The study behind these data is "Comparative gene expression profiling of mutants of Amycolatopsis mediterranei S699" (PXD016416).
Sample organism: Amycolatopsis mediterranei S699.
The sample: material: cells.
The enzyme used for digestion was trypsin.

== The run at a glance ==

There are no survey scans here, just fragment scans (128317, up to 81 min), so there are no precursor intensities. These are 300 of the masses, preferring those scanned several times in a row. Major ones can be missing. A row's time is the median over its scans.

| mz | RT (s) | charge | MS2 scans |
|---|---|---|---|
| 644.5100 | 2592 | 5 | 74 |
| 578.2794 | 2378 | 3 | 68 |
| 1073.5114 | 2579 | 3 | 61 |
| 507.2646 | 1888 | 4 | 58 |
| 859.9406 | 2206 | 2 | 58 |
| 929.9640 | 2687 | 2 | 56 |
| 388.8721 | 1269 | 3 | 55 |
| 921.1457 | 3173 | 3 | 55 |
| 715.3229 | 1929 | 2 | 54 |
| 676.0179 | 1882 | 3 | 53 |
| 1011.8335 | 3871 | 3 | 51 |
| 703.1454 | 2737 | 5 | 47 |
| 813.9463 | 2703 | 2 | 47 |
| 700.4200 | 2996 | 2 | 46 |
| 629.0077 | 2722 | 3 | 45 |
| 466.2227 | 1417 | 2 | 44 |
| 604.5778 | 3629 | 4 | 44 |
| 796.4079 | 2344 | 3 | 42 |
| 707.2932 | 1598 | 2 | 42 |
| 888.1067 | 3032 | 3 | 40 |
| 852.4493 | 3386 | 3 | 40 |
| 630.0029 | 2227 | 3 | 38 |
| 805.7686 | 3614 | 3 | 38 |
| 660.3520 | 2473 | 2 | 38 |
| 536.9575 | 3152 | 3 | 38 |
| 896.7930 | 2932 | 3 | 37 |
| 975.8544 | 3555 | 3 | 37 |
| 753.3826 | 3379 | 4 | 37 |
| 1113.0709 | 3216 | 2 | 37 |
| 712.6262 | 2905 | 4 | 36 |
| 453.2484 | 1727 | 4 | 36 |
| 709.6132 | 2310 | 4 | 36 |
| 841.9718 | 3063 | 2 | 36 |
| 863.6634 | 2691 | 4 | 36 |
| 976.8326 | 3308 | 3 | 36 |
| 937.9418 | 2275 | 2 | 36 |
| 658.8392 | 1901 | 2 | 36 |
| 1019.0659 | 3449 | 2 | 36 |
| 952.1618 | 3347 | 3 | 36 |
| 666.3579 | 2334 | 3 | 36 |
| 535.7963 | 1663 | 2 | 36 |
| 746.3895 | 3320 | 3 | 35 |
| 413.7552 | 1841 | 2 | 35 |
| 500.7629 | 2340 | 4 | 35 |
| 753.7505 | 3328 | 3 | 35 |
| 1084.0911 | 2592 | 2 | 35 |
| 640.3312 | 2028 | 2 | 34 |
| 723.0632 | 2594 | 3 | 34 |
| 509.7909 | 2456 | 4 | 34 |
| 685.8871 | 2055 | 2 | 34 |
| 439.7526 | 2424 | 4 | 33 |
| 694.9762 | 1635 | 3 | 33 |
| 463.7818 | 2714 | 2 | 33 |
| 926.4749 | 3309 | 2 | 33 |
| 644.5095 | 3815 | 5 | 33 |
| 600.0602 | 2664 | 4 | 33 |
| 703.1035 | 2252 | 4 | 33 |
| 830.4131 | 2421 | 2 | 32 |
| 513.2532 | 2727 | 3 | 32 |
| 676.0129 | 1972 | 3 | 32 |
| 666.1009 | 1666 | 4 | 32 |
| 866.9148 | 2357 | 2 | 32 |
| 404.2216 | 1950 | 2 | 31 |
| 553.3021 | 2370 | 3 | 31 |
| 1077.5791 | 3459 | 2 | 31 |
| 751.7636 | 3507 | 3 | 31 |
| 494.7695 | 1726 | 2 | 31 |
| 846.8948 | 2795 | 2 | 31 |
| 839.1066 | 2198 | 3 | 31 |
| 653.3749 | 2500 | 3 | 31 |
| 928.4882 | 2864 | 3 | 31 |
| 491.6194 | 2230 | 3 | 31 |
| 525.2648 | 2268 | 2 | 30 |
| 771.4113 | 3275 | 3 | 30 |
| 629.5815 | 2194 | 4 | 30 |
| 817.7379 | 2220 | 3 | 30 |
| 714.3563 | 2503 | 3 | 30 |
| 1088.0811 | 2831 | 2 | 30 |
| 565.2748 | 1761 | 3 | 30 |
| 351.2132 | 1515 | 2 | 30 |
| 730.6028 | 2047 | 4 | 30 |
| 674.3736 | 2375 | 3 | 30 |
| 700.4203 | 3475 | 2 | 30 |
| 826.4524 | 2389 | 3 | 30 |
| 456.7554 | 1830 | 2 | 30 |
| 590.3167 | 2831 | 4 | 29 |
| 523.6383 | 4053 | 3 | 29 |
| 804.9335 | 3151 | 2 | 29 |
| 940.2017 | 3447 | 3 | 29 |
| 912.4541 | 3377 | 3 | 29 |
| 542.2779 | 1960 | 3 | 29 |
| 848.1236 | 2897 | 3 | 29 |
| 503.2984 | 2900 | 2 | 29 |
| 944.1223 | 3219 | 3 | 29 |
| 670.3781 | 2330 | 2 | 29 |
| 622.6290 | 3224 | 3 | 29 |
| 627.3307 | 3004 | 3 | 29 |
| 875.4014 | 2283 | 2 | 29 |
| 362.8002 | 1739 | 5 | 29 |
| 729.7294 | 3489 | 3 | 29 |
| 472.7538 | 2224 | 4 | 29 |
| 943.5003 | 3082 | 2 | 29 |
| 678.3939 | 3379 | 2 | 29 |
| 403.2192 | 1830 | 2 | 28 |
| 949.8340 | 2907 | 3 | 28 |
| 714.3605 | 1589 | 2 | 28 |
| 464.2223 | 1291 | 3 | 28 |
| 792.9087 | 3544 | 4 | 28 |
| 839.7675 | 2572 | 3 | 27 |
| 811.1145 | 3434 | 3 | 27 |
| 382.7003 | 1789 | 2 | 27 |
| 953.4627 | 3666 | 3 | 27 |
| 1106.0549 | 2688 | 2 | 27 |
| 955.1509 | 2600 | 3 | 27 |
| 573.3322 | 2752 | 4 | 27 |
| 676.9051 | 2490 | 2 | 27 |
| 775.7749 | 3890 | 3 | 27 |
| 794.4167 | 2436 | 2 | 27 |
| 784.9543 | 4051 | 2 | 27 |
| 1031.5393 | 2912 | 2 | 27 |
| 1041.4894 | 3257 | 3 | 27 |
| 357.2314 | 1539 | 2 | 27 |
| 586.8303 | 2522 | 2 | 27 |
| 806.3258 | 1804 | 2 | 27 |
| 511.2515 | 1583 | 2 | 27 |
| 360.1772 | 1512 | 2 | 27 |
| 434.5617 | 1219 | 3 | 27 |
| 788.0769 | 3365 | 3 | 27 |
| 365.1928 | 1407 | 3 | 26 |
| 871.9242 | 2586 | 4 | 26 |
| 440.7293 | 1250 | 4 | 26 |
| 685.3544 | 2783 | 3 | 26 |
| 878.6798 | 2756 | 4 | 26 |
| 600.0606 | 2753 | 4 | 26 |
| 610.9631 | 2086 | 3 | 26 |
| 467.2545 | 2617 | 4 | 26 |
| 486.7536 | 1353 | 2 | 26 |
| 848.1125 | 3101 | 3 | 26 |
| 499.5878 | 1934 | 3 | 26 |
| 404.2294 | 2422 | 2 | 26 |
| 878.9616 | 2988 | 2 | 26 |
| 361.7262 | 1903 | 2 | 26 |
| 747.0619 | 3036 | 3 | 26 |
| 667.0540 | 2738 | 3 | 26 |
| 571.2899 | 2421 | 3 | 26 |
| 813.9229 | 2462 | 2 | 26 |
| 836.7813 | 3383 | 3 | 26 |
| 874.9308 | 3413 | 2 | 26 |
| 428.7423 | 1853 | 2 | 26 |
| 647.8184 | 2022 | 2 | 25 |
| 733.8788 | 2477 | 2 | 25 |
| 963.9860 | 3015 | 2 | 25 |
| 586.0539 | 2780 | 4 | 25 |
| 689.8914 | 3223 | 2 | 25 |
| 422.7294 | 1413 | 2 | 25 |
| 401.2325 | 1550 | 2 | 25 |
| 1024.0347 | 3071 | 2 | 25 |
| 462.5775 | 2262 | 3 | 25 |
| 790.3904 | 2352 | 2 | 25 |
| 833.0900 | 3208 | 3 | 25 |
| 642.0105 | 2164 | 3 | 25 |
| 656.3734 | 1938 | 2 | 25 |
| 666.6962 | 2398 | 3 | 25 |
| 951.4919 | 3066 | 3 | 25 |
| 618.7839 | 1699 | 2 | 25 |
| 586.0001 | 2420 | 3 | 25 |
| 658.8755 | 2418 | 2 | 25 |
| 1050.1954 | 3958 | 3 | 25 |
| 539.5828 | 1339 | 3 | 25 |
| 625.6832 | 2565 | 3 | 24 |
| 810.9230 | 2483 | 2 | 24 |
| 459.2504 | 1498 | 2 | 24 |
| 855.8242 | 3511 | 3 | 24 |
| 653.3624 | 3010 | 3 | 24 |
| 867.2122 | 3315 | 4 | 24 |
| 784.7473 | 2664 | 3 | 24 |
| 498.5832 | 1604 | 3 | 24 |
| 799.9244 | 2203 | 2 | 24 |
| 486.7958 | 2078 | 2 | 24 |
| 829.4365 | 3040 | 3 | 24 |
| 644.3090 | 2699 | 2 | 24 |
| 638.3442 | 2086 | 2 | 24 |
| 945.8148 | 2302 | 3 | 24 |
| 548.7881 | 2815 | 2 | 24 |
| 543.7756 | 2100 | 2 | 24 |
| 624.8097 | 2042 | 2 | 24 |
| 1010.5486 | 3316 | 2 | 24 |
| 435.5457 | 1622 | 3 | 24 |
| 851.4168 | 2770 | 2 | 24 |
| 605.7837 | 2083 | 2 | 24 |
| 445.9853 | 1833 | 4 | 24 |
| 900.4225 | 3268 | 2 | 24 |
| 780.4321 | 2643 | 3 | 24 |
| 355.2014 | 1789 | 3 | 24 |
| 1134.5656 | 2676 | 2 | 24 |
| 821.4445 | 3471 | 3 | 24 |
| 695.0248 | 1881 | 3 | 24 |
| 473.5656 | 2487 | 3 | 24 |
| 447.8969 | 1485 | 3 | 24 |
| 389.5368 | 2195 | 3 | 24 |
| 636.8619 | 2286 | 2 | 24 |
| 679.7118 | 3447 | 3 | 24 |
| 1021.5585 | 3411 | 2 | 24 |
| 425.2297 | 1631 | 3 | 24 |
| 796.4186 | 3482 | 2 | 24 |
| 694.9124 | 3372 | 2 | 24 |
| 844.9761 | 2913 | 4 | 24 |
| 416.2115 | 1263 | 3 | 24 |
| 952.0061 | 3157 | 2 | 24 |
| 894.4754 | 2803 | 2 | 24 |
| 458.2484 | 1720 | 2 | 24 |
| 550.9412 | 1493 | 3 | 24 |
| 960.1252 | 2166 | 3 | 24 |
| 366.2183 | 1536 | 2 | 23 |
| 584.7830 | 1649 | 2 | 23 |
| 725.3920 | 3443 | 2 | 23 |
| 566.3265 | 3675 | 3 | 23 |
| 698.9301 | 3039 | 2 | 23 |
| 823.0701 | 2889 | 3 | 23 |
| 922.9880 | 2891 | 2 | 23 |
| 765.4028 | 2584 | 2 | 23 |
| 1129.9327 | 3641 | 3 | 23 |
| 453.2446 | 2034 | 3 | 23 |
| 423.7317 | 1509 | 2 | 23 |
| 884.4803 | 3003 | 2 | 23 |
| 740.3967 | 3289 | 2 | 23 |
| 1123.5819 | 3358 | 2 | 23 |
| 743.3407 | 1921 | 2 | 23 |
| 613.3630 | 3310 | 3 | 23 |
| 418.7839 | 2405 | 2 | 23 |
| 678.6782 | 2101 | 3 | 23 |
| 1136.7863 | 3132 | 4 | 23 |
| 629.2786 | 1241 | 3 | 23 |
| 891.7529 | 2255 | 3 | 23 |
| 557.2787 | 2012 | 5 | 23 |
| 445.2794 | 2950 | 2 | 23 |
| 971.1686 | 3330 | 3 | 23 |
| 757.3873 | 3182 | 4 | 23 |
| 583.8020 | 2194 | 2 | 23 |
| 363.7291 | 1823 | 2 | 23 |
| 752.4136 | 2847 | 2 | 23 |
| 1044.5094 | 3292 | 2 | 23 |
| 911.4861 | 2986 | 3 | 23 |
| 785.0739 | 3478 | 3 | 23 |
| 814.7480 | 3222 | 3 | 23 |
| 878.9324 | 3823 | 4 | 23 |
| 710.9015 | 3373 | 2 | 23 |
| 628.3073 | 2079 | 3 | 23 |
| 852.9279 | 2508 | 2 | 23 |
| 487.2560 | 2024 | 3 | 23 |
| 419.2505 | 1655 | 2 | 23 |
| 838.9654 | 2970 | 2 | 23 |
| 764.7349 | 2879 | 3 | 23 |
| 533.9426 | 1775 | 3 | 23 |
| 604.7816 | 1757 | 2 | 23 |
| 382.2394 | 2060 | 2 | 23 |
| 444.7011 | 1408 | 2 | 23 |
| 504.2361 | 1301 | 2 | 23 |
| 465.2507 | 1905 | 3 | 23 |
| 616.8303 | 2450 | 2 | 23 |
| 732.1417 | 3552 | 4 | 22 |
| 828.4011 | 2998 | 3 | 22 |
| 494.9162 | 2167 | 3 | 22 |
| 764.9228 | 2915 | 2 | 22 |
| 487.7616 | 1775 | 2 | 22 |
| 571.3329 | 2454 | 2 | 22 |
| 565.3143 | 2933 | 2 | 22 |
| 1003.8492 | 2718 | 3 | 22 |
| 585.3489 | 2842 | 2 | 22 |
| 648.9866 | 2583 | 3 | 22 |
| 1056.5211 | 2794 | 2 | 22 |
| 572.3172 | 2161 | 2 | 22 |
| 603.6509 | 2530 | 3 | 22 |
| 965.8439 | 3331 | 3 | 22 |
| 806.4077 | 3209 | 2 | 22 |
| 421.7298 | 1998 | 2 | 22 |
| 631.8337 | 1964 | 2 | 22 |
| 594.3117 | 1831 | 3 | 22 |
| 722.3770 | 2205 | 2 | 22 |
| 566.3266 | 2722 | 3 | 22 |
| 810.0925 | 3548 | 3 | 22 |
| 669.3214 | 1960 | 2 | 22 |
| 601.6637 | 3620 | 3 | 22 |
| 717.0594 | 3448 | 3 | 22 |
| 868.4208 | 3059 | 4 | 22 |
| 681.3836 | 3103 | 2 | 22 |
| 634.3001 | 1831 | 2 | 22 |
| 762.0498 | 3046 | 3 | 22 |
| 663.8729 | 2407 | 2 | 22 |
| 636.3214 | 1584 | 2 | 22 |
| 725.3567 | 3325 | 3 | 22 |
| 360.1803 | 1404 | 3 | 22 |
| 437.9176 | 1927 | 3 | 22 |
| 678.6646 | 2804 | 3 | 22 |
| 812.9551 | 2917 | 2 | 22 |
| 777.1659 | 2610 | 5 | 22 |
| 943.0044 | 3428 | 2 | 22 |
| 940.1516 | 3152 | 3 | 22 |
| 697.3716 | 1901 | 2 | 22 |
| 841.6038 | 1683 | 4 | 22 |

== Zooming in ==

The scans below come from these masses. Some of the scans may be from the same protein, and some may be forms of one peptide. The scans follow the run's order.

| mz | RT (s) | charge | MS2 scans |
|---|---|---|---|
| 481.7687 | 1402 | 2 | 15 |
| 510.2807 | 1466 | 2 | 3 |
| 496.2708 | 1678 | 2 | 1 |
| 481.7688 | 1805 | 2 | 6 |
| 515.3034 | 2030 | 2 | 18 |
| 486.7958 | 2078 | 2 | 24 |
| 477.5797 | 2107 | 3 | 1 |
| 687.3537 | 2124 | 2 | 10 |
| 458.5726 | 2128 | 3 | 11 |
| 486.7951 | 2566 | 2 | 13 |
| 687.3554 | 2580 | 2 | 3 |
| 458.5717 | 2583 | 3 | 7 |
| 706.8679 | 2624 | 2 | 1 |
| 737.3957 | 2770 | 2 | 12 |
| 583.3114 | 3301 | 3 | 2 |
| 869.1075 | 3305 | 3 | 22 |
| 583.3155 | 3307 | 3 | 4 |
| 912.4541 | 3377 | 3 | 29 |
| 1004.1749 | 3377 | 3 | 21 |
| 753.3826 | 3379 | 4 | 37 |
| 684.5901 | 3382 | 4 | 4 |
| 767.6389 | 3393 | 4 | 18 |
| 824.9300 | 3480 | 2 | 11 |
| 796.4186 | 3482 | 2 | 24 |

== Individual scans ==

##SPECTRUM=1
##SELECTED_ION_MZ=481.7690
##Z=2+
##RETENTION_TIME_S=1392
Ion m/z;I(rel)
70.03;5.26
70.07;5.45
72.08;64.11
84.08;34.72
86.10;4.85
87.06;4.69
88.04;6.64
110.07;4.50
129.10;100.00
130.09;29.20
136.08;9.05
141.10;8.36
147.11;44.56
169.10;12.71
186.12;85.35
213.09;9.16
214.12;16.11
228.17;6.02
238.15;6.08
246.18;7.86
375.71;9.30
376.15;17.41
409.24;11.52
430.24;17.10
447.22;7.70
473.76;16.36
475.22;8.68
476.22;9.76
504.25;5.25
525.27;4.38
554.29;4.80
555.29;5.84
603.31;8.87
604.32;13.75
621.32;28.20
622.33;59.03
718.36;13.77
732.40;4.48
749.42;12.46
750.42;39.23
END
What each peak is: 129.10 y1-H2O | 186.12 a2 | 72.08 V immonium | 147.11 y1 | 84.08 K-NH3 immonium | 130.09 y1-NH3 | 621.32 y5 | 376.15 internal-PDY | 214.12 b2 | 749.42 y6 | 409.24 y3 | 213.09 internal-PD | 136.08 Y immonium | 603.31 y5-H2O | 475.22 internal-PDYV | 246.18 y2 | 88.04 D immonium | 228.17 y2-H2O | 70.07 P immonium | 504.25 internal-KPDY | 554.29 b5 | 87.06 a1
Assignment: NVKPDYVK (0.99)
Source protein: Superoxide dismutase (RAM_43515, A0A9R0P6M6)

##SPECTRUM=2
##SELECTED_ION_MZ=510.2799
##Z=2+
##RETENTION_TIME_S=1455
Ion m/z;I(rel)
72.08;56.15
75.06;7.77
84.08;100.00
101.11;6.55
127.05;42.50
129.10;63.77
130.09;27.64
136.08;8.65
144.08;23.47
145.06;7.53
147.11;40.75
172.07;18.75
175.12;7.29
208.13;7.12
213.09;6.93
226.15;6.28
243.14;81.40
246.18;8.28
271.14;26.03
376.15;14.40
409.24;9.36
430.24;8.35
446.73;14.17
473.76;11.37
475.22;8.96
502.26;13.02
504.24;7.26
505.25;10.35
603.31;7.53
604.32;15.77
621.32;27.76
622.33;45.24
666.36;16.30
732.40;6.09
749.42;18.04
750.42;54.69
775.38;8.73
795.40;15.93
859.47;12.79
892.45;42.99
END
Relative to scan 1, the neutral mass is about 57.02 Da heavier. Shared peaks include that scan's y1, y2, y3, y5 and y6. Shifted by that mass: that scan's b2 to 271.14.
What each peak is: 84.08 K-NH3 immonium | 243.14 a2 | 129.10 y1-H2O | 72.08 V immonium | 147.11 y1 | 621.32 y5 | 130.09 y1-NH3 | 271.14 b2 | 144.08 a1 | 172.07 b1 | 749.42 y6 | 376.15 internal-PDY | 409.24 y3 | 475.22 internal-PDYV | 136.08 Y immonium | 246.18 y2 | 603.31 y5-H2O | 504.24 internal-KPDY | 101.11 K immonium
Assignment: [Carbamidomethyl]-NVKPDYVK (0.90)
Source protein: Superoxide dismutase (RAM_43515, A0A9R0P6M6)

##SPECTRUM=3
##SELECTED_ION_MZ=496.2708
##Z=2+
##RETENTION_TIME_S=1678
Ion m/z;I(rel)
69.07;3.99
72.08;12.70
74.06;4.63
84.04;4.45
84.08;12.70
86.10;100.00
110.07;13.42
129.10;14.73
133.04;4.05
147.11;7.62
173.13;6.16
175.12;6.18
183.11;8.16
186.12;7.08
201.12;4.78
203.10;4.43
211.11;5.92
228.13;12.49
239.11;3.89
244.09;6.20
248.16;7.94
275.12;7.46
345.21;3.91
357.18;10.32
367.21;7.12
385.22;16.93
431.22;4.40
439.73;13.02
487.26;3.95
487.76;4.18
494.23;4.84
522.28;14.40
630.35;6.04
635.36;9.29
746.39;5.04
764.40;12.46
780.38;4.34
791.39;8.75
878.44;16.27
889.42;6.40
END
What each peak is: 86.10 L/I immonium | 385.22 y3 | 878.44 y7 | 129.10 y1-H2O | 522.28 y4 | 110.07 H immonium | 439.73 y7++ | 84.08 K-NH3 immonium | 228.13 b2 | 764.40 y6 | 357.18 b3 | 635.36 y5 | 248.16 y2 | 147.11 y1 | 275.12 internal-HH | 367.21 y3-H2O | 244.09 internal-NE | 211.11 b2-NH3 | 746.39 y6-H2O | 494.23 internal-NELH | 74.06 T immonium | 84.04 E-H2O immonium | 431.22 y7-NH3++ | 487.76 precursor-NH3++ | 487.26 precursor-H2O++ | 239.11 internal-HT
Assignment: INELHHTK (0.99)
Source protein: Superoxide dismutase (RAM_43515, A0A9R0P6M6)

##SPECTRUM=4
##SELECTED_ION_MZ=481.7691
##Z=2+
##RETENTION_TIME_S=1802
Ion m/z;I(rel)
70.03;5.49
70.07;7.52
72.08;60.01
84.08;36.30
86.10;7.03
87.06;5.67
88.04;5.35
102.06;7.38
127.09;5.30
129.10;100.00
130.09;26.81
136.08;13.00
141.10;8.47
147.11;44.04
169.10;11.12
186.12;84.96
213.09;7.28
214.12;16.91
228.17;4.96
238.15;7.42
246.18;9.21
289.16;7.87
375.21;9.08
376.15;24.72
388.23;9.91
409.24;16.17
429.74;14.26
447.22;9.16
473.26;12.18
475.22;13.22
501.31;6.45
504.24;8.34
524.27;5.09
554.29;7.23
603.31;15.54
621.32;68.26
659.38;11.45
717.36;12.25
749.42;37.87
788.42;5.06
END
The same precursor as scan 1, but 7 min later. Recurring here: that scan's b2, b5, y1, y2, y3, y5 and y6.
What each peak is: 129.10 y1-H2O | 186.12 a2 | 621.32 y5 | 72.08 V immonium | 147.11 y1 | 749.42 y6 | 84.08 K-NH3 immonium | 130.09 y1-NH3 | 376.15 internal-PDY | 214.12 b2 | 409.24 y3 | 603.31 y5-H2O | 475.22 internal-PDYV | 136.08 Y immonium | 717.36 b6 | 473.26 precursor-NH3++ | 246.18 y2 | 375.21 y6++ | 504.24 internal-KPDY | 70.07 P immonium | 213.09 internal-PD | 554.29 b5 | 87.06 a1 | 88.04 D immonium | 524.27 y4 | 228.17 y2-H2O
Assignment: NVKPDYVK (0.99)
Source protein: Superoxide dismutase (RAM_43515, A0A9R0P6M6)
Probably mixed in: SSEGTIVGGR, charge 2, m/z 481.75; its peaks: 289.16 y3 | 388.23 y4 | 501.31 y5 | 659.38 y7 | 788.42 y8

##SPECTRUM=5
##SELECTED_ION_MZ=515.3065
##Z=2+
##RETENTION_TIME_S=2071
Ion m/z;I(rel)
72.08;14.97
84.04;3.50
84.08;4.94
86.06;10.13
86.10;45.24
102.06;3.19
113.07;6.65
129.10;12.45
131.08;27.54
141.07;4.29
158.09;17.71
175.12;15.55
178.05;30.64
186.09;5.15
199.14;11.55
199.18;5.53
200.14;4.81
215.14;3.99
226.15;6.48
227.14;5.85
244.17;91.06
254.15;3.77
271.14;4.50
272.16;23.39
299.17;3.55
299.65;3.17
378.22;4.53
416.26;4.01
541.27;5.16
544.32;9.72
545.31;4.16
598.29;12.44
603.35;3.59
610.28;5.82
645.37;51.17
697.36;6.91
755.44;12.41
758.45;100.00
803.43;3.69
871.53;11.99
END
What each peak is: 758.45 y6 | 244.17 a2 | 645.37 y5 | 86.10 L/I immonium | 131.08 a1 | 272.16 b2 | 158.09 y1-NH3 | 175.12 y1 | 871.53 y7 | 544.32 y4 | 416.26 y3 | 215.14 internal-IT | 254.15 b2-H2O | 84.04 Q-NH3 immonium
Assignment: [Carbamidomethyl]-TLITQQLR (0.85)
Source protein: Superoxide dismutase (RAM_43515, A0A9R0P6M6)

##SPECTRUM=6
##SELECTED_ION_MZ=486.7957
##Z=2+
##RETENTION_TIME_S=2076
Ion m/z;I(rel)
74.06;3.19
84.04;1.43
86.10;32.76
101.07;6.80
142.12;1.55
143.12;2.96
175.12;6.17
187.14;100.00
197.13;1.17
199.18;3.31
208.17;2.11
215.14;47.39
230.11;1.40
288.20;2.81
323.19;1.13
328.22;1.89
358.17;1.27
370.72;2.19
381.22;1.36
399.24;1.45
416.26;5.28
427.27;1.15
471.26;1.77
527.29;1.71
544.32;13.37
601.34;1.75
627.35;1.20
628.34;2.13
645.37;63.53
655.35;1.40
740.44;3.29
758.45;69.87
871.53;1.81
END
Compared with scan 5, this peptide measures about 57.02 Da lighter. The peaks in common include that scan's y1, y3, y4, y5, y6 and y7. Shifted by that mass: scan 5's b2 to 215.14.
What each peak is: 187.14 a2 | 758.45 y6 | 645.37 y5 | 215.14 b2 | 86.10 L/I immonium | 544.32 y4 | 101.07 Q immonium | 175.12 y1 | 416.26 y3 | 740.44 y6-H2O | 74.06 a1 | 288.20 y2 | 370.72 y6-H2O++ | 628.34 y5-NH3 | 328.22 b3 | 871.53 y7 | 471.26 internal-ITQQ | 527.29 y4-NH3 | 399.24 y3-NH3 | 84.04 Q-NH3 immonium | 230.11 internal-TQ | 358.17 internal-TQQ | 627.35 y5-H2O | 197.13 b2-H2O | 427.27 y7-H2O++ | 323.19 y5++
Assignment: TLITQQLR (0.99)
Source protein: Superoxide dismutase (RAM_43515, A0A9R0P6M6)

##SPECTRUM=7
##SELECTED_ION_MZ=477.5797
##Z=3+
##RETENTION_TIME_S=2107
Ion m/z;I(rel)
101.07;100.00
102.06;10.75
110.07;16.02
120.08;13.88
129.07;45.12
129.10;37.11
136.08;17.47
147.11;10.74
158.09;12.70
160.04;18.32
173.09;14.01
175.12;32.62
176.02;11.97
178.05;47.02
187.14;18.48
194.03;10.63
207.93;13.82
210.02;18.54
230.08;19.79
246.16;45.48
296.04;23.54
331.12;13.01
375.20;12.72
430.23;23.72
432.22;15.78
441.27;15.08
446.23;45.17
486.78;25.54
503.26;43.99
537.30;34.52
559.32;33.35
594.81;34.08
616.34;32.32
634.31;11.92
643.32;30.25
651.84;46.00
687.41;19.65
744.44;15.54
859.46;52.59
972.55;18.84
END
What each peak is: 101.07 a2 | 859.46 y7 | 651.84 y11++ | 246.16 y2 | 129.07 b2 | 503.26 y4 | 537.30 y9++ | 594.81 y10++ | 175.12 y1 | 616.34 y5 | 643.32 y11-NH3++ | 486.78 y8++ | 430.23 y7++ | 230.08 internal-ND | 972.55 y8 | 432.22 y3 | 744.44 y6 | 331.12 internal-NDT | 158.09 y1-NH3
Assignment: GANDTLDKLAE[Carbamidomethyl]AR (0.35); or GANDTLD[Carbamidomethyl]KLAEAR (0.30); or GANDTLDK[Carbamidomethyl]LAEAR (0.05)
Source protein: Superoxide dismutase (RAM_43515, A0A9R0P6M6), if the peptide is right

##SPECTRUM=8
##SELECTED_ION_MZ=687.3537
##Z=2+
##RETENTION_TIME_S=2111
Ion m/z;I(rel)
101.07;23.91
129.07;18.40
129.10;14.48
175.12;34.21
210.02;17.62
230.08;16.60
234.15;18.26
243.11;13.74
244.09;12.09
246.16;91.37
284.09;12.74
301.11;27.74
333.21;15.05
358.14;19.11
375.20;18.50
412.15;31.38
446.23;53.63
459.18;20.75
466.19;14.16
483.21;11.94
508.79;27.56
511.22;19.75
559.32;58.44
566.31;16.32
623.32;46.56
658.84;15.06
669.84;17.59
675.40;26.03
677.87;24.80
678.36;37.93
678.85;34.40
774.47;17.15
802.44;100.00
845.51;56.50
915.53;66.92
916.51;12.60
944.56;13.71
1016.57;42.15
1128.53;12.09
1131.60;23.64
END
What each peak is: 802.44 y7 | 246.16 y2 | 915.53 y8 | 559.32 y5 | 446.23 y4 | 623.32 y11++ | 1016.57 y9 | 678.85 precursor-NH3++ | 175.12 y1 | 508.79 y9++ | 101.07 a2 | 1131.60 y10 | 459.18 b5 | 358.14 b4 | 375.20 y3 | 129.07 b2 | 230.08 internal-ND | 566.31 y10++ | 658.84 y12++ | 243.11 b3
Assignment: GANDTLDKLAEAR (0.99)
Source protein: Superoxide dismutase (RAM_43515, A0A9R0P6M6)
Probably mixed in: QGDQVAVTQIVSK, charge 2, m/z 686.88; its peaks: 234.15 y2 | 301.11 b3 | 333.21 y3 | 675.40 y6 | 774.47 y7 | 845.51 y8

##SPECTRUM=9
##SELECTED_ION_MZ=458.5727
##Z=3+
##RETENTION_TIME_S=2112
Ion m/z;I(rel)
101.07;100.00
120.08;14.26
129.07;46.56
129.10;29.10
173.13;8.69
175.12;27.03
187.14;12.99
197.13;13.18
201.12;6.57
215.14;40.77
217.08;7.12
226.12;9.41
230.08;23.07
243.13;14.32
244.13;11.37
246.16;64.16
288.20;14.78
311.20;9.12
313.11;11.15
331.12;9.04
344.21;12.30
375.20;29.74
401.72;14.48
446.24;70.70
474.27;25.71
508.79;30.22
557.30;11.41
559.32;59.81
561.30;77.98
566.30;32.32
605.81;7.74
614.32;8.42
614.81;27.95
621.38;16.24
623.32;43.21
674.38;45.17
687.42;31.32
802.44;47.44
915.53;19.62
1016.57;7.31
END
The same neutral mass as scan 8, in a different charge state and at about the same time. Shared peaks include scan 8's y4, y5, y7, y8, y9, y9++, y10++ and y11++.
What each peak is: 101.07 a2 | 446.24 y4 | 246.16 y2 | 559.32 y5 | 802.44 y7 | 129.07 b2 | 623.32 y11++ | 215.14 internal-TL | 566.30 y10++ | 687.42 y6 | 508.79 y9++ | 375.20 y3 | 614.81 y11-NH3++ | 175.12 y1 | 230.08 internal-ND | 915.53 y8 | 401.72 y7++ | 197.13 internal-TL-H2O | 187.14 internal-TL-CO | 344.21 y6++ | 557.30 y10-H2O++ | 244.13 internal-DK | 313.11 internal-NDT-H2O | 331.12 internal-NDT | 614.32 y11-H2O++ | 1016.57 y9 | 217.08 internal-DT
Assignment: GANDTLDKLAEAR (0.99)
Source protein: Superoxide dismutase (RAM_43515, A0A9R0P6M6)

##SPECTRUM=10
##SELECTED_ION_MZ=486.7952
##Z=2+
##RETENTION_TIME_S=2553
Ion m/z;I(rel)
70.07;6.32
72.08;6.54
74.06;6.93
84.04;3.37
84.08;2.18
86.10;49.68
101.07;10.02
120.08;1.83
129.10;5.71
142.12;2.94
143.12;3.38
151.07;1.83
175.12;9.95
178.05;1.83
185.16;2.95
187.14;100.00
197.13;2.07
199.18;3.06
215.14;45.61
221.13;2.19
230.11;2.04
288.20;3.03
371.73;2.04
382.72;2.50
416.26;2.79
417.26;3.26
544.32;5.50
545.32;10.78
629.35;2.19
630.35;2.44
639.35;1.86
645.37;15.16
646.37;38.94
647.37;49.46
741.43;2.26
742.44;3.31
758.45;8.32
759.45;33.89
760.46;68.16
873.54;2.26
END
Same precursor as scan 6, but 8 min later. Recurring here: that scan's b2, y1, y2, y3, y4, y5 and y6.
What each peak is: 187.14 a2 | 86.10 L/I immonium | 215.14 b2 | 645.37 y5 | 101.07 Q immonium | 175.12 y1 | 758.45 y6 | 74.06 a1 | 544.32 y4 | 84.04 Q-NH3 immonium | 288.20 y2 | 416.26 y3 | 197.13 b2-H2O | 230.11 internal-TQ
Assignment: TLITQQLR (0.99)
Source protein: Superoxide dismutase (RAM_43515, A0A9R0P6M6)

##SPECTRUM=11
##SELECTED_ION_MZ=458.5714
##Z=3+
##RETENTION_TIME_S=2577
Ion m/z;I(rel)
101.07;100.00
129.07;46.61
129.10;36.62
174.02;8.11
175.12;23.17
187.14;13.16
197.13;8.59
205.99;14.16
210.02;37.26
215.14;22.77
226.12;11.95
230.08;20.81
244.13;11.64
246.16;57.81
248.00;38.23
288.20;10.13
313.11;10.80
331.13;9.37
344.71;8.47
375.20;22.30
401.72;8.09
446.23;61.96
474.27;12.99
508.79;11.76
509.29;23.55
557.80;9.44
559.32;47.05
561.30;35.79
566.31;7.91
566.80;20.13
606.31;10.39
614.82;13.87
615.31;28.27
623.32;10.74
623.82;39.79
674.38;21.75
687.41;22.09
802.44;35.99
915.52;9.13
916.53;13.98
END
The same neutral mass as scan 8, in a different charge state, but 8 min later. The peaks in common include scan 8's y3, y4, y5, y7, y8, y9++, y10++ and y11++.
What each peak is: 101.07 a2 | 446.23 y4 | 246.16 y2 | 559.32 y5 | 129.07 b2 | 802.44 y7 | 175.12 y1 | 215.14 internal-TL | 375.20 y3 | 687.41 y6 | 230.08 internal-ND | 187.14 internal-TL-CO | 508.79 y9++ | 244.13 internal-DK | 313.11 internal-NDT-H2O | 623.32 y11++ | 331.13 internal-NDT | 915.52 y8 | 197.13 internal-TL-H2O | 401.72 y7++ | 566.31 y10++
Assignment: GANDTLDKLAEAR (0.99)
Source protein: Superoxide dismutase (RAM_43515, A0A9R0P6M6)

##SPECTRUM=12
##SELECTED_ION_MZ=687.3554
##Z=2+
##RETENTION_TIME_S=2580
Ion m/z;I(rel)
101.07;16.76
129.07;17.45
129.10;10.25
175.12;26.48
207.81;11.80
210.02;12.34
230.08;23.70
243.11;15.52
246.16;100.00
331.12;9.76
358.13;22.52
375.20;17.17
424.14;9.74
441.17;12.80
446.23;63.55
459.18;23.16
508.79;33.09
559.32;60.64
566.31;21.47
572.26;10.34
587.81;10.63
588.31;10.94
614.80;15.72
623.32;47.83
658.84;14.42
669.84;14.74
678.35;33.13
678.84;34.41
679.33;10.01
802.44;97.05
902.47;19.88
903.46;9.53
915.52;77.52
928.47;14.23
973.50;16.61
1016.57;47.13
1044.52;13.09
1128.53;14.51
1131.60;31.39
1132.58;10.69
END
The same neutral mass as scan 9, at another charge, but 8 min later. Shared peaks include that scan's y4, y5, y7, y8, y9, y9++, y10++ and y11++.
What each peak is: 246.16 y2 | 802.44 y7 | 915.52 y8 | 446.23 y4 | 559.32 y5 | 623.32 y11++ | 1016.57 y9 | 678.84 precursor-NH3++ | 678.35 precursor-H2O++ | 508.79 y9++ | 1131.60 y10 | 175.12 y1 | 230.08 internal-ND | 459.18 b5 | 358.13 b4 | 566.31 y10++ | 129.07 b2 | 375.20 y3 | 101.07 a2 | 243.11 b3 | 658.84 y12++ | 928.47 b9 | 331.12 internal-NDT
Assignment: GANDTLDKLAEAR (0.99)
Source protein: Superoxide dismutase (RAM_43515, A0A9R0P6M6)

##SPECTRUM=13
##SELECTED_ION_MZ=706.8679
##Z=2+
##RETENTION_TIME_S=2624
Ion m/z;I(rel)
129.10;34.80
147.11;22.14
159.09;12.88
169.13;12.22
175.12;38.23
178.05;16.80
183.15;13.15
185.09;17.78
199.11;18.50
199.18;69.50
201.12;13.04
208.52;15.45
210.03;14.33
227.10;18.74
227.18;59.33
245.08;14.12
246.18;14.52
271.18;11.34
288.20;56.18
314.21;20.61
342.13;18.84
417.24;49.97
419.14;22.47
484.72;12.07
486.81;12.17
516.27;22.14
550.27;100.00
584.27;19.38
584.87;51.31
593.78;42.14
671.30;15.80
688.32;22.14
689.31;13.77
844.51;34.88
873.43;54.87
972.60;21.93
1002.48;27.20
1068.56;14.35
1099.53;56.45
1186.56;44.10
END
What each peak is: 550.27 y11++ | 199.18 a2 | 227.18 b2 | 1099.53 y11 | 873.43 y9 | 1186.56 y12 | 593.78 y12++ | 1002.48 y10 | 516.27 y5 | 314.21 b3 | 584.27 internal-PEGGDK | 227.10 internal-PE | 199.11 internal-PT | 185.09 internal-SP | 201.12 internal-LS
Assignment: ILSPEGGDKPTGEL (0.90)
Source protein: Superoxide dismutase (RAM_43515, A0A9R0P6M6)

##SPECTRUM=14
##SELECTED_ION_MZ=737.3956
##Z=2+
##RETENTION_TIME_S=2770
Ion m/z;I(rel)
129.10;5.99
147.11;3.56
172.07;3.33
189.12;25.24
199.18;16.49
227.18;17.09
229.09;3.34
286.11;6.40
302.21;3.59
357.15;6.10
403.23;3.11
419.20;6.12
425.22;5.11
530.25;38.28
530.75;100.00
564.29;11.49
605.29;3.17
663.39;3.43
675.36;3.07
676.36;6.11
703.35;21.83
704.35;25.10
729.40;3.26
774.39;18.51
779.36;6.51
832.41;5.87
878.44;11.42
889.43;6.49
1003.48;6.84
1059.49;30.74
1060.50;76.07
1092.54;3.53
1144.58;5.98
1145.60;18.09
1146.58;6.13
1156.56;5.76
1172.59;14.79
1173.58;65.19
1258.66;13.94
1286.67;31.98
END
What each peak is: 530.25 b11++ | 1059.49 b11 | 189.12 y2 | 703.35 b6 | 774.39 b7 | 1172.59 b12 | 286.11 internal-GGNG | 419.20 b3 | 1144.58 a12 | 302.21 y3 | 229.09 internal-GGN | 675.36 a6
Assignment: RFDNAVAGGNGLLLG (0.90)
Source protein: Superoxide dismutase (RAM_43515, A0A9R0P6M6)
Probably mixed in: LGEHNIDVLEGNEQFINAAK, charge 3, m/z 737.71; its peaks: 147.11 y1 | 403.23 y4 | 663.39 y6 | 779.36 b7 | 878.44 b8

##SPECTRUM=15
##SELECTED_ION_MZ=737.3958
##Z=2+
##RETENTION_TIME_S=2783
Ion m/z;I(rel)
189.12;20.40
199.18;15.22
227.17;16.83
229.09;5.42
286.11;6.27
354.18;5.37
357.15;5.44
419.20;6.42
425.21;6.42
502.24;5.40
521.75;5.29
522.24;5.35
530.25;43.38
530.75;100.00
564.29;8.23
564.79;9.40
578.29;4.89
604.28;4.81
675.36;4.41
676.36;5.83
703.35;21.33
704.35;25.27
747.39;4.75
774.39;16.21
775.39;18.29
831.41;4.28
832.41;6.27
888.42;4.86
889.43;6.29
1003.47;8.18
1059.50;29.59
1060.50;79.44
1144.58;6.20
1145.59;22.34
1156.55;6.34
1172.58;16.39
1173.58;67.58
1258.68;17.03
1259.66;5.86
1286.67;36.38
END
The same precursor as scan 14 and at about the same time. The peaks in common include that scan's b3, b6, b7, b11, b11++, b12 and y2.
What each peak is: 530.25 b11++ | 1059.50 b11 | 703.35 b6 | 189.12 y2 | 1172.58 b12 | 774.39 b7 | 419.20 b3 | 286.11 internal-GGNG | 1144.58 a12 | 229.09 internal-GGN | 578.29 b12-NH3++ | 888.42 b9 | 604.28 b5 | 675.36 a6 | 831.41 b8
Assignment: RFDNAVAGGNGLLLG (0.99)
Source protein: Superoxide dismutase (RAM_43515, A0A9R0P6M6)

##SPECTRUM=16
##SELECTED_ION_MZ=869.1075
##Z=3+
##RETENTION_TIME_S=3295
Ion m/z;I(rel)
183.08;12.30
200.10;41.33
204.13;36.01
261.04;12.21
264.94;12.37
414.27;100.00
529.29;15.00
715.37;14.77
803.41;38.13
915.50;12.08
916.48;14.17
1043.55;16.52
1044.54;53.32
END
What each peak is: 414.27 y4 | 200.10 b2 | 204.13 y2 | 1043.55 y10 | 529.29 y5 | 715.37 y6 | 183.08 b2-NH3 | 915.50 y8
Assignment: AQFTAVSTTIQGNGWGALSWDPIGK (0.90)
Source protein: Superoxide dismutase (RAM_43515, A0A9R0P6M6)

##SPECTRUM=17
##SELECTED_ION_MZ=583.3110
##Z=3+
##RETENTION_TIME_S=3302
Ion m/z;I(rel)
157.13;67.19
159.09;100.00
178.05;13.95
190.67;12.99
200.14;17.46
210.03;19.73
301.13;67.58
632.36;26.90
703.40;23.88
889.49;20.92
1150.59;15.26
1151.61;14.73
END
What each peak is: 159.09 W immonium | 301.13 internal-WN | 157.13 a2 | 632.36 y5 | 703.40 y6 | 889.49 y7 | 1150.59 y9
Assignment: ALWNIFNWAEISKR (0.90)
Source protein: Superoxide dismutase (RAM_43515, A0A9R0P6M6)

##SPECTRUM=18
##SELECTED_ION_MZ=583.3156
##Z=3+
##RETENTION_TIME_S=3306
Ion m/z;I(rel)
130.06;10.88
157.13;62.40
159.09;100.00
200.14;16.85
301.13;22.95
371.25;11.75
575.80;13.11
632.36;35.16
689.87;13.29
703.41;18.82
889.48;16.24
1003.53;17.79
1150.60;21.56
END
Same precursor as scan 17 and at about the same time. Recurring here: scan 17's y5, y6, y7 and y9.
What each peak is: 159.09 W immonium | 157.13 a2 | 632.36 y5 | 301.13 internal-WN | 1150.60 y9 | 703.41 y6 | 1003.53 y8 | 889.48 y7 | 575.80 y9++
Assignment: ALWNIFNWAEISKR (0.90)
Source protein: Superoxide dismutase (RAM_43515, A0A9R0P6M6)

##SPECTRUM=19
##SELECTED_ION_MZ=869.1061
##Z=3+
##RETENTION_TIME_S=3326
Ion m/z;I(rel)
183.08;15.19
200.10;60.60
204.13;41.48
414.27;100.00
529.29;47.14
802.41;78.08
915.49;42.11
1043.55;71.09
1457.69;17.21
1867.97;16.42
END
Same precursor as scan 16. Recurring here: that scan's b2, y2, y4, y5, y8 and y10.
What each peak is: 414.27 y4 | 802.41 y7 | 1043.55 y10 | 200.10 b2 | 529.29 y5 | 915.49 y8 | 204.13 y2 | 183.08 b2-NH3
Assignment: AQFTAVSTTIQGNGWGALSWDPIGK (0.90)
Source protein: Superoxide dismutase (RAM_43515, A0A9R0P6M6)

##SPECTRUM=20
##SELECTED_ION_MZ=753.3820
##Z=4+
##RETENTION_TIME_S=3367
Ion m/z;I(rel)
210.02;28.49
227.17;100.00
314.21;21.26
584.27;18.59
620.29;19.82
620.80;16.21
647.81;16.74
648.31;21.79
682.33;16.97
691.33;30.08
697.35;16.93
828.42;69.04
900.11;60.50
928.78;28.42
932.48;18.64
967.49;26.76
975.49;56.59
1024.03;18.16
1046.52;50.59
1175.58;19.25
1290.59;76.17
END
What each peak is: 227.17 b2 | 1290.59 y11 | 828.42 y7 | 975.49 y8 | 1046.52 y9 | 928.78 y27+++ | 314.21 b3 | 1175.58 y10 | 584.27 internal-PEGGDK
Assignment: ILSPEGGDKPTGELAAAIDEAFGSFDKFK (0.90)
Source protein: Superoxide dismutase (RAM_43515, A0A9R0P6M6)

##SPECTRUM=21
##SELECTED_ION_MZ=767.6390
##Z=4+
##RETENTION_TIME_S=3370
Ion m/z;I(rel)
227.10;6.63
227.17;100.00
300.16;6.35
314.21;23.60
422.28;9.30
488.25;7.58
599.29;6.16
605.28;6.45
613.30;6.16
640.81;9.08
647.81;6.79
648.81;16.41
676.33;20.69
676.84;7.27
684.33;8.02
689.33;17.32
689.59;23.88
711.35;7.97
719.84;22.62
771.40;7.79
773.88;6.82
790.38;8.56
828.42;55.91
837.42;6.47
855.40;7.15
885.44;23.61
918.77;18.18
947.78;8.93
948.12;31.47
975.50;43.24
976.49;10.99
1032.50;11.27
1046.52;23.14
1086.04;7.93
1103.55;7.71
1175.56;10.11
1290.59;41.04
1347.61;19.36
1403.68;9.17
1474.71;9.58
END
What each peak is: -
Assignment: no reliable match

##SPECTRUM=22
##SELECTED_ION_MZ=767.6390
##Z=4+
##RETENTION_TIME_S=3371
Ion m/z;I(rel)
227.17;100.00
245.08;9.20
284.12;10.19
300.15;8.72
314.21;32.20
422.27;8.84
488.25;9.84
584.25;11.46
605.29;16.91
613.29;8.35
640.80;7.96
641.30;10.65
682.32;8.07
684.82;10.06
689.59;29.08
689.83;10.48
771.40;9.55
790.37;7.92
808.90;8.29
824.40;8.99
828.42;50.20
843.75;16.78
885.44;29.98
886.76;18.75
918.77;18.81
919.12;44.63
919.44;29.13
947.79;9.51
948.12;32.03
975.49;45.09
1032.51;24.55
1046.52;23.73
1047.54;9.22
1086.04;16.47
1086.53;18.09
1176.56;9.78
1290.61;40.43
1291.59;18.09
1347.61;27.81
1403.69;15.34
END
What each peak is: 227.17 b2 | 828.42 y7 | 975.49 y8 | 1290.61 y11 | 314.21 b3 | 1046.52 y9 | 918.77 y26+++ | 1086.04 y20++ | 1403.69 y12 | 284.12 internal-PEG | 488.25 y8++ | 771.40 y6 | 947.79 y27+++ | 245.08 internal-DE | 824.40 y23+++ | 422.27 y3 | 300.15 internal-E[Carbamidomethyl]L | 808.90 y15++
Assignment: ILSPEGGDKPTGE[Carbamidomethyl]LAAAIDEAFGSFDKFK (0.20); or ILSPEGGD[Carbamidomethyl]KPTGELAAAIDEAFGSFDKFK (0.05); or ILSPE[Carbamidomethyl]GGDKPTGELAAAIDEAFGSFDKFK (0.05)
Source protein: Superoxide dismutase (RAM_43515, A0A9R0P6M6), if the peptide is right

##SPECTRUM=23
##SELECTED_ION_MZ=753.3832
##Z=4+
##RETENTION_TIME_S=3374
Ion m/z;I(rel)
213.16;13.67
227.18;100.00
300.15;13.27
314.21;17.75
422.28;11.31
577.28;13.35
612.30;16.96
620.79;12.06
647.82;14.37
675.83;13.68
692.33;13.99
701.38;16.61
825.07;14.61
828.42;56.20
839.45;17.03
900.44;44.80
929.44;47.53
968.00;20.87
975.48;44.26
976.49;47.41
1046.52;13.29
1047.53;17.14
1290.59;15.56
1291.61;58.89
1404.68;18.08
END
Same precursor as scan 20 and at about the same time. The peaks in common include that scan's b2, b3, y7, y8, y9 and y11.
What each peak is: 227.18 b2 | 1291.61 y25-H2O++ | 828.42 y7 | 976.49 y8 isotope | 975.48 y8 | 314.21 b3 | 1047.53 y9 isotope | 1290.59 y11 | 1046.52 y9 | 300.15 internal-GEL | 422.28 y3
Assignment: ILSPEGGDKPTGELAAAIDEAFGSFDKFK (0.90)
Source protein: Superoxide dismutase (RAM_43515, A0A9R0P6M6)

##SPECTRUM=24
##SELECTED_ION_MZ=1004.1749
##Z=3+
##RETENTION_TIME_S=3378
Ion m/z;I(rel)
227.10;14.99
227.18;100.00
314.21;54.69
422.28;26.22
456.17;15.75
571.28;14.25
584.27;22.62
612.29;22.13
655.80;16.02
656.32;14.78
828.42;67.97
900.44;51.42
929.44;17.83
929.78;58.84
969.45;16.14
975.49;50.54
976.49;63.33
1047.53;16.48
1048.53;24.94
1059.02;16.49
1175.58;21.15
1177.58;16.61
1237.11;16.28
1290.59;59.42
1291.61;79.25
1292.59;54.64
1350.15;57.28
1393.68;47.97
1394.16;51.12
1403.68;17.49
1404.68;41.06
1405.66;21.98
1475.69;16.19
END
Same neutral mass as scan 23, in a different charge state and at about the same time. The peaks in common include scan 23's b2, b3, y3, y7, y8 and y11.
What each peak is: 227.18 b2 | 1291.61 y25-H2O++ | 828.42 y7 | 1290.59 y11 | 1350.15 b27-H2O++ | 314.21 b3 | 975.49 y8 | 422.28 y3 | 1048.53 y20-H2O++ | 584.27 internal-PEGGDK | 1175.58 y10 | 1403.68 y12 | 456.17 internal-PEGGD | 227.10 internal-PE
Assignment: ILSPEGGDKPTGELAAAIDEAFGSFDKFK (0.90)
Source protein: Superoxide dismutase (RAM_43515, A0A9R0P6M6)

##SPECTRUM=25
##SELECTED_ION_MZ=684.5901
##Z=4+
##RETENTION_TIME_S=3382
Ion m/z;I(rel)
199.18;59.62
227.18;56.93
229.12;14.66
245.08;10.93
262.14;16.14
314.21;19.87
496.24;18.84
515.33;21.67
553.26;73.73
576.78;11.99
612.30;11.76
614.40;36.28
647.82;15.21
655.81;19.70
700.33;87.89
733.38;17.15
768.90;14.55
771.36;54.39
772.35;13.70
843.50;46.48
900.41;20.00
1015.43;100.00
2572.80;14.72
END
Compared with scan 20, this peptide measures about 275.17 Da lighter. Shared peaks include that scan's b2 and b3. Shifted by that mass: scan 20's y7 to 553.26 (y5 here), y8 to 700.33 (y6 here), y9 to 771.36 (y7 here), y10 to 900.41 (y8 here), y11 to 1015.43 (y9 here).
What each peak is: 1015.43 y9 | 700.33 y6 | 553.26 y5 | 199.18 a2 | 227.18 b2 | 771.36 y7 | 900.41 y8 | 314.21 b3 | 496.24 y4 | 733.38 b15++ | 262.14 y2 | 229.12 internal-ID | 768.90 b16++ | 245.08 internal-DE
Assignment: ILSPEGGDKPTGELAAAIDEAFGSFDK (0.90)
Source protein: Superoxide dismutase (RAM_43515, A0A9R0P6M6)

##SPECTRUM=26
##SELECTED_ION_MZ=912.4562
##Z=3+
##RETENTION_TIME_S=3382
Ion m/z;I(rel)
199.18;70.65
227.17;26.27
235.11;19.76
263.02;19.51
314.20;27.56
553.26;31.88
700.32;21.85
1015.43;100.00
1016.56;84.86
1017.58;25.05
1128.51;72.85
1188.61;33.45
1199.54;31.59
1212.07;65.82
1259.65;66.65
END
The same neutral mass as scan 25, at another charge and at about the same time. Recurring here: scan 25's b2, b3, y5, y6 and y9.
What each peak is: 1015.43 y9 | 1128.51 y10 | 199.18 a2 | 553.26 y5 | 1199.54 y11 | 314.20 b3 | 227.17 b2 | 700.32 y6 | 235.11 internal-SF
Assignment: ILSPEGGDKPTGELAAAIDEAFGSFDK (0.90)
Source protein: Superoxide dismutase (RAM_43515, A0A9R0P6M6)

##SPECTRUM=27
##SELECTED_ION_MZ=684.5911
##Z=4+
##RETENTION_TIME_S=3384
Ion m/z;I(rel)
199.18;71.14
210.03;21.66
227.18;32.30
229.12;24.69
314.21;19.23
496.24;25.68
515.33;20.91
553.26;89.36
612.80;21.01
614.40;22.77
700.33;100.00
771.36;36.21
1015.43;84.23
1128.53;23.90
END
Same precursor as scan 25 and at about the same time. Shared peaks include that scan's b2, b3, y4, y5, y6, y7 and y9.
What each peak is: 700.33 y6 | 553.26 y5 | 1015.43 y9 | 199.18 a2 | 771.36 y7 | 227.18 b2 | 496.24 y4 | 229.12 internal-ID | 1128.53 y10 | 314.21 b3
Assignment: ILSPEGGDKPTGELAAAIDEAFGSFDK (0.90)
Source protein: Superoxide dismutase (RAM_43515, A0A9R0P6M6)

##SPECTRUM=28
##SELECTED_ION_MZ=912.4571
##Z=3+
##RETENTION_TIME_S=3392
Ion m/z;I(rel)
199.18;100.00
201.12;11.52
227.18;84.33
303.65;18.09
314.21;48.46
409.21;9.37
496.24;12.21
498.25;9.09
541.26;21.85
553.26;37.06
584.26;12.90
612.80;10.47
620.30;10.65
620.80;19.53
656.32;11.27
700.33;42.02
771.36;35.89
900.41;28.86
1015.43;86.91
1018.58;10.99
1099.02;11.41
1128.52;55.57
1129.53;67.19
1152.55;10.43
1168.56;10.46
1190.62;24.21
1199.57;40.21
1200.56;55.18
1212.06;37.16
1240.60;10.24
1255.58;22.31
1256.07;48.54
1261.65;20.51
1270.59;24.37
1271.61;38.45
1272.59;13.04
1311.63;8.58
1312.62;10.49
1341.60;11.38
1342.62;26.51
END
Same precursor as scan 26 and at about the same time. Shared peaks include that scan's b2, b3, y5, y6, y9 and y10.
What each peak is: 199.18 a2 | 1015.43 y9 | 227.18 b2 | 1129.53 y10 isotope | 1128.52 y10 | 314.21 b3 | 700.33 y6 | 553.26 y5 | 771.36 y7 | 900.41 y8 | 1270.59 y12 | 584.26 internal-PEGGDK | 496.24 y4 | 201.12 internal-LS | 409.21 y3 | 1311.63 y26++
Assignment: ILSPEGGDKPTGELAAAIDEAFGSFDK (0.99)
Source protein: Superoxide dismutase (RAM_43515, A0A9R0P6M6)

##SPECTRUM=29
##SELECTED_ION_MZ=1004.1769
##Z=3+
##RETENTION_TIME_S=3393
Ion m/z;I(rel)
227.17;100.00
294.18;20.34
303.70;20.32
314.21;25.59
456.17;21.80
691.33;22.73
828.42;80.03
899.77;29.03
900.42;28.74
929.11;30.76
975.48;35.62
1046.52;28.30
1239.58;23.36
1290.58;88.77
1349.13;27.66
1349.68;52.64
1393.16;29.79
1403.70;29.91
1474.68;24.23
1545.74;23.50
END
The same neutral mass as scan 23, in a different charge state and at about the same time. Shared peaks include scan 23's b2, b3, y7, y8, y9 and y11.
What each peak is: 227.17 b2 | 1290.58 y11 | 828.42 y7 | 975.48 y8 | 1403.70 y12 | 899.77 y26+++ | 1046.52 y9 | 314.21 b3 | 1545.74 y14 | 294.18 y2
Assignment: ILSPEGGDKPTGELAAAIDEAFGSFDKFK (0.90)
Source protein: Superoxide dismutase (RAM_43515, A0A9R0P6M6)

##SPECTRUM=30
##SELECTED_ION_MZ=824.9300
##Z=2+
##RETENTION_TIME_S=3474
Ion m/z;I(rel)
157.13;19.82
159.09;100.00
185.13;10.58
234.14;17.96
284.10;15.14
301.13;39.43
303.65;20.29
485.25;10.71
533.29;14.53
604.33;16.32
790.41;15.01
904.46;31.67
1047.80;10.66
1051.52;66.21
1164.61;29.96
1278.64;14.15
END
Compared with scan 17, the neutral mass is about 99.07 Da lighter. Shifted by that mass: that scan's y5 to 533.29 (y4 here), y6 to 604.33 (y5 here), y7 to 790.41 (y6 here), y9 to 1051.52 (y8 here).
What each peak is: 159.09 W immonium | 1051.52 y8 | 301.13 internal-WN | 904.46 y7 | 1164.61 y9 | 157.13 a2 | 234.14 y2 | 604.33 y5 | 790.41 y6 | 533.29 y4 | 1278.64 y10 | 485.25 b4 | 185.13 b2
Assignment: ALWNIFNWAE[Carbamidomethyl]ISK (0.75)
Source protein: Superoxide dismutase (RAM_43515, A0A9R0P6M6), if the peptide is right

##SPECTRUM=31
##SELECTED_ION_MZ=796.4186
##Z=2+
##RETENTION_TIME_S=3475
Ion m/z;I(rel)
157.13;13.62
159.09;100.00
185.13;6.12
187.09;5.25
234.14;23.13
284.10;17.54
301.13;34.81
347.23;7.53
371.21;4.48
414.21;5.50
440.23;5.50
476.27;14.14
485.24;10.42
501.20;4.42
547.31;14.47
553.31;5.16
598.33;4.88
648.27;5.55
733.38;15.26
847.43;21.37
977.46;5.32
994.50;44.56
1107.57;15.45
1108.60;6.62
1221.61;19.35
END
Relative to scan 17, the neutral mass is about 156.09 Da lighter. Shifted by that mass: scan 17's y5 to 476.27 (y4 here), y6 to 547.31 (y5 here), y9 to 994.50 (y8 here).
What each peak is: 159.09 W immonium | 994.50 y8 | 301.13 internal-WN | 234.14 y2 | 847.43 y7 | 1221.61 y10 | 1107.57 y9 | 733.38 y6 | 547.31 y5 | 476.27 y4 | 157.13 a2 | 485.24 b4 | 347.23 y3 | 185.13 b2 | 414.21 internal-LWN | 977.46 y8-NH3 | 598.33 b5 | 371.21 b3
Assignment: ALWNIFNWAEISK (0.99)
Source protein: Superoxide dismutase (RAM_43515, A0A9R0P6M6)

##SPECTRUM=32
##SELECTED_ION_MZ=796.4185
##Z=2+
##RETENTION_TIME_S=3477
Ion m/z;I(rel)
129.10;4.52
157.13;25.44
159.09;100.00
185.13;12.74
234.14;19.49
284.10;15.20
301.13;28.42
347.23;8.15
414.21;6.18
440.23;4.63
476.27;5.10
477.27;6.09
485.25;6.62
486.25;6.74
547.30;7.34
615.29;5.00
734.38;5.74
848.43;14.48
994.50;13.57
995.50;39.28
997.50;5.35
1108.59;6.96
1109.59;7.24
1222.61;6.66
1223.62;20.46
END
Same precursor as scan 31 and at about the same time. The peaks in common include that scan's b2, b4, y2, y3, y4, y5 and y8.
What each peak is: 159.09 W immonium | 301.13 internal-WN | 157.13 a2 | 234.14 y2 | 994.50 y8 | 185.13 b2 | 347.23 y3 | 547.30 y5 | 485.25 b4 | 414.21 internal-LWN | 476.27 y4 | 129.10 y1-H2O
Assignment: ALWNIFNWAEISK (0.99)
Source protein: Superoxide dismutase (RAM_43515, A0A9R0P6M6)

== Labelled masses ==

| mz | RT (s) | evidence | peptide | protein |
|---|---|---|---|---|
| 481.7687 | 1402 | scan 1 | NVKPDYVK | Superoxide dismutase (A0A9R0P6M6) |
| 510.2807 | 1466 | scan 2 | [Carbamidomethyl]-NVKPDYVK | Superoxide dismutase (A0A9R0P6M6) |
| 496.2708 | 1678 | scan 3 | INELHHTK | Superoxide dismutase (A0A9R0P6M6) |
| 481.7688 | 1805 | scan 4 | NVKPDYVK | Superoxide dismutase (A0A9R0P6M6) |
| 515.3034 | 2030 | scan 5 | [Carbamidomethyl]-TLITQQLR | Superoxide dismutase (A0A9R0P6M6) |
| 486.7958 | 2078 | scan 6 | TLITQQLR | Superoxide dismutase (A0A9R0P6M6) |
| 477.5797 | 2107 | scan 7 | GANDTLDKLAE[Carbamidomethyl]AR (only a guess) | Superoxide dismutase (A0A9R0P6M6), if the peptide is right |
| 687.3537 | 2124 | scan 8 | GANDTLDKLAEAR | Superoxide dismutase (A0A9R0P6M6) |
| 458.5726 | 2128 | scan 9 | GANDTLDKLAEAR | Superoxide dismutase (A0A9R0P6M6) |
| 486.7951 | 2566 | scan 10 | TLITQQLR | Superoxide dismutase (A0A9R0P6M6) |
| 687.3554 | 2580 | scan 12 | GANDTLDKLAEAR | Superoxide dismutase (A0A9R0P6M6) |
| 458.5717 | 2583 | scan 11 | GANDTLDKLAEAR | Superoxide dismutase (A0A9R0P6M6) |
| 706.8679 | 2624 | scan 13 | ILSPEGGDKPTGEL | Superoxide dismutase (A0A9R0P6M6) |
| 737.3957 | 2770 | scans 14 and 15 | RFDNAVAGGNGLLLG | Superoxide dismutase (A0A9R0P6M6) |
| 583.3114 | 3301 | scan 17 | ALWNIFNWAEISKR | Superoxide dismutase (A0A9R0P6M6) |
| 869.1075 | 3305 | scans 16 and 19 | AQFTAVSTTIQGNGWGALSWDPIGK | Superoxide dismutase (A0A9R0P6M6) |
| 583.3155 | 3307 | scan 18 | ALWNIFNWAEISKR | Superoxide dismutase (A0A9R0P6M6) |
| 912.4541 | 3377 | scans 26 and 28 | ILSPEGGDKPTGELAAAIDEAFGSFDK | Superoxide dismutase (A0A9R0P6M6) |
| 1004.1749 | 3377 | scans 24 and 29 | ILSPEGGDKPTGELAAAIDEAFGSFDKFK | Superoxide dismutase (A0A9R0P6M6) |
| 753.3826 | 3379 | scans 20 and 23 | ILSPEGGDKPTGELAAAIDEAFGSFDKFK | Superoxide dismutase (A0A9R0P6M6) |
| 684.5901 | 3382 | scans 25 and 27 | ILSPEGGDKPTGELAAAIDEAFGSFDK | Superoxide dismutase (A0A9R0P6M6) |
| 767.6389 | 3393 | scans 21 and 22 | ILSPEGGDKPTGE[Carbamidomethyl]LAAAIDEAFGSFDKFK (only a guess) | Superoxide dismutase (A0A9R0P6M6), if the peptide is right |
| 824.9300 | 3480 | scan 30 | ALWNIFNWAE[Carbamidomethyl]ISK (uncertain) | Superoxide dismutase (A0A9R0P6M6), if the peptide is right |
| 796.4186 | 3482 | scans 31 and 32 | ALWNIFNWAEISK | Superoxide dismutase (A0A9R0P6M6) |

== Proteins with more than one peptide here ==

- Scans 1, 2, 3, 4, 5, 6, 8, 9, 10, 11, 12, 13, 14, 15, 16, 17, 18, 19, 20, 23, 24, 25, 26, 27, 28, 29, 31 and 32: 11 peptides of Superoxide dismutase (RAM_43515, A0A9R0P6M6). These scans cover residues 24-31, 39-51, 82-143 and 172-207 of its 207 residues. Scans 7, 22 and 30 may belong here too.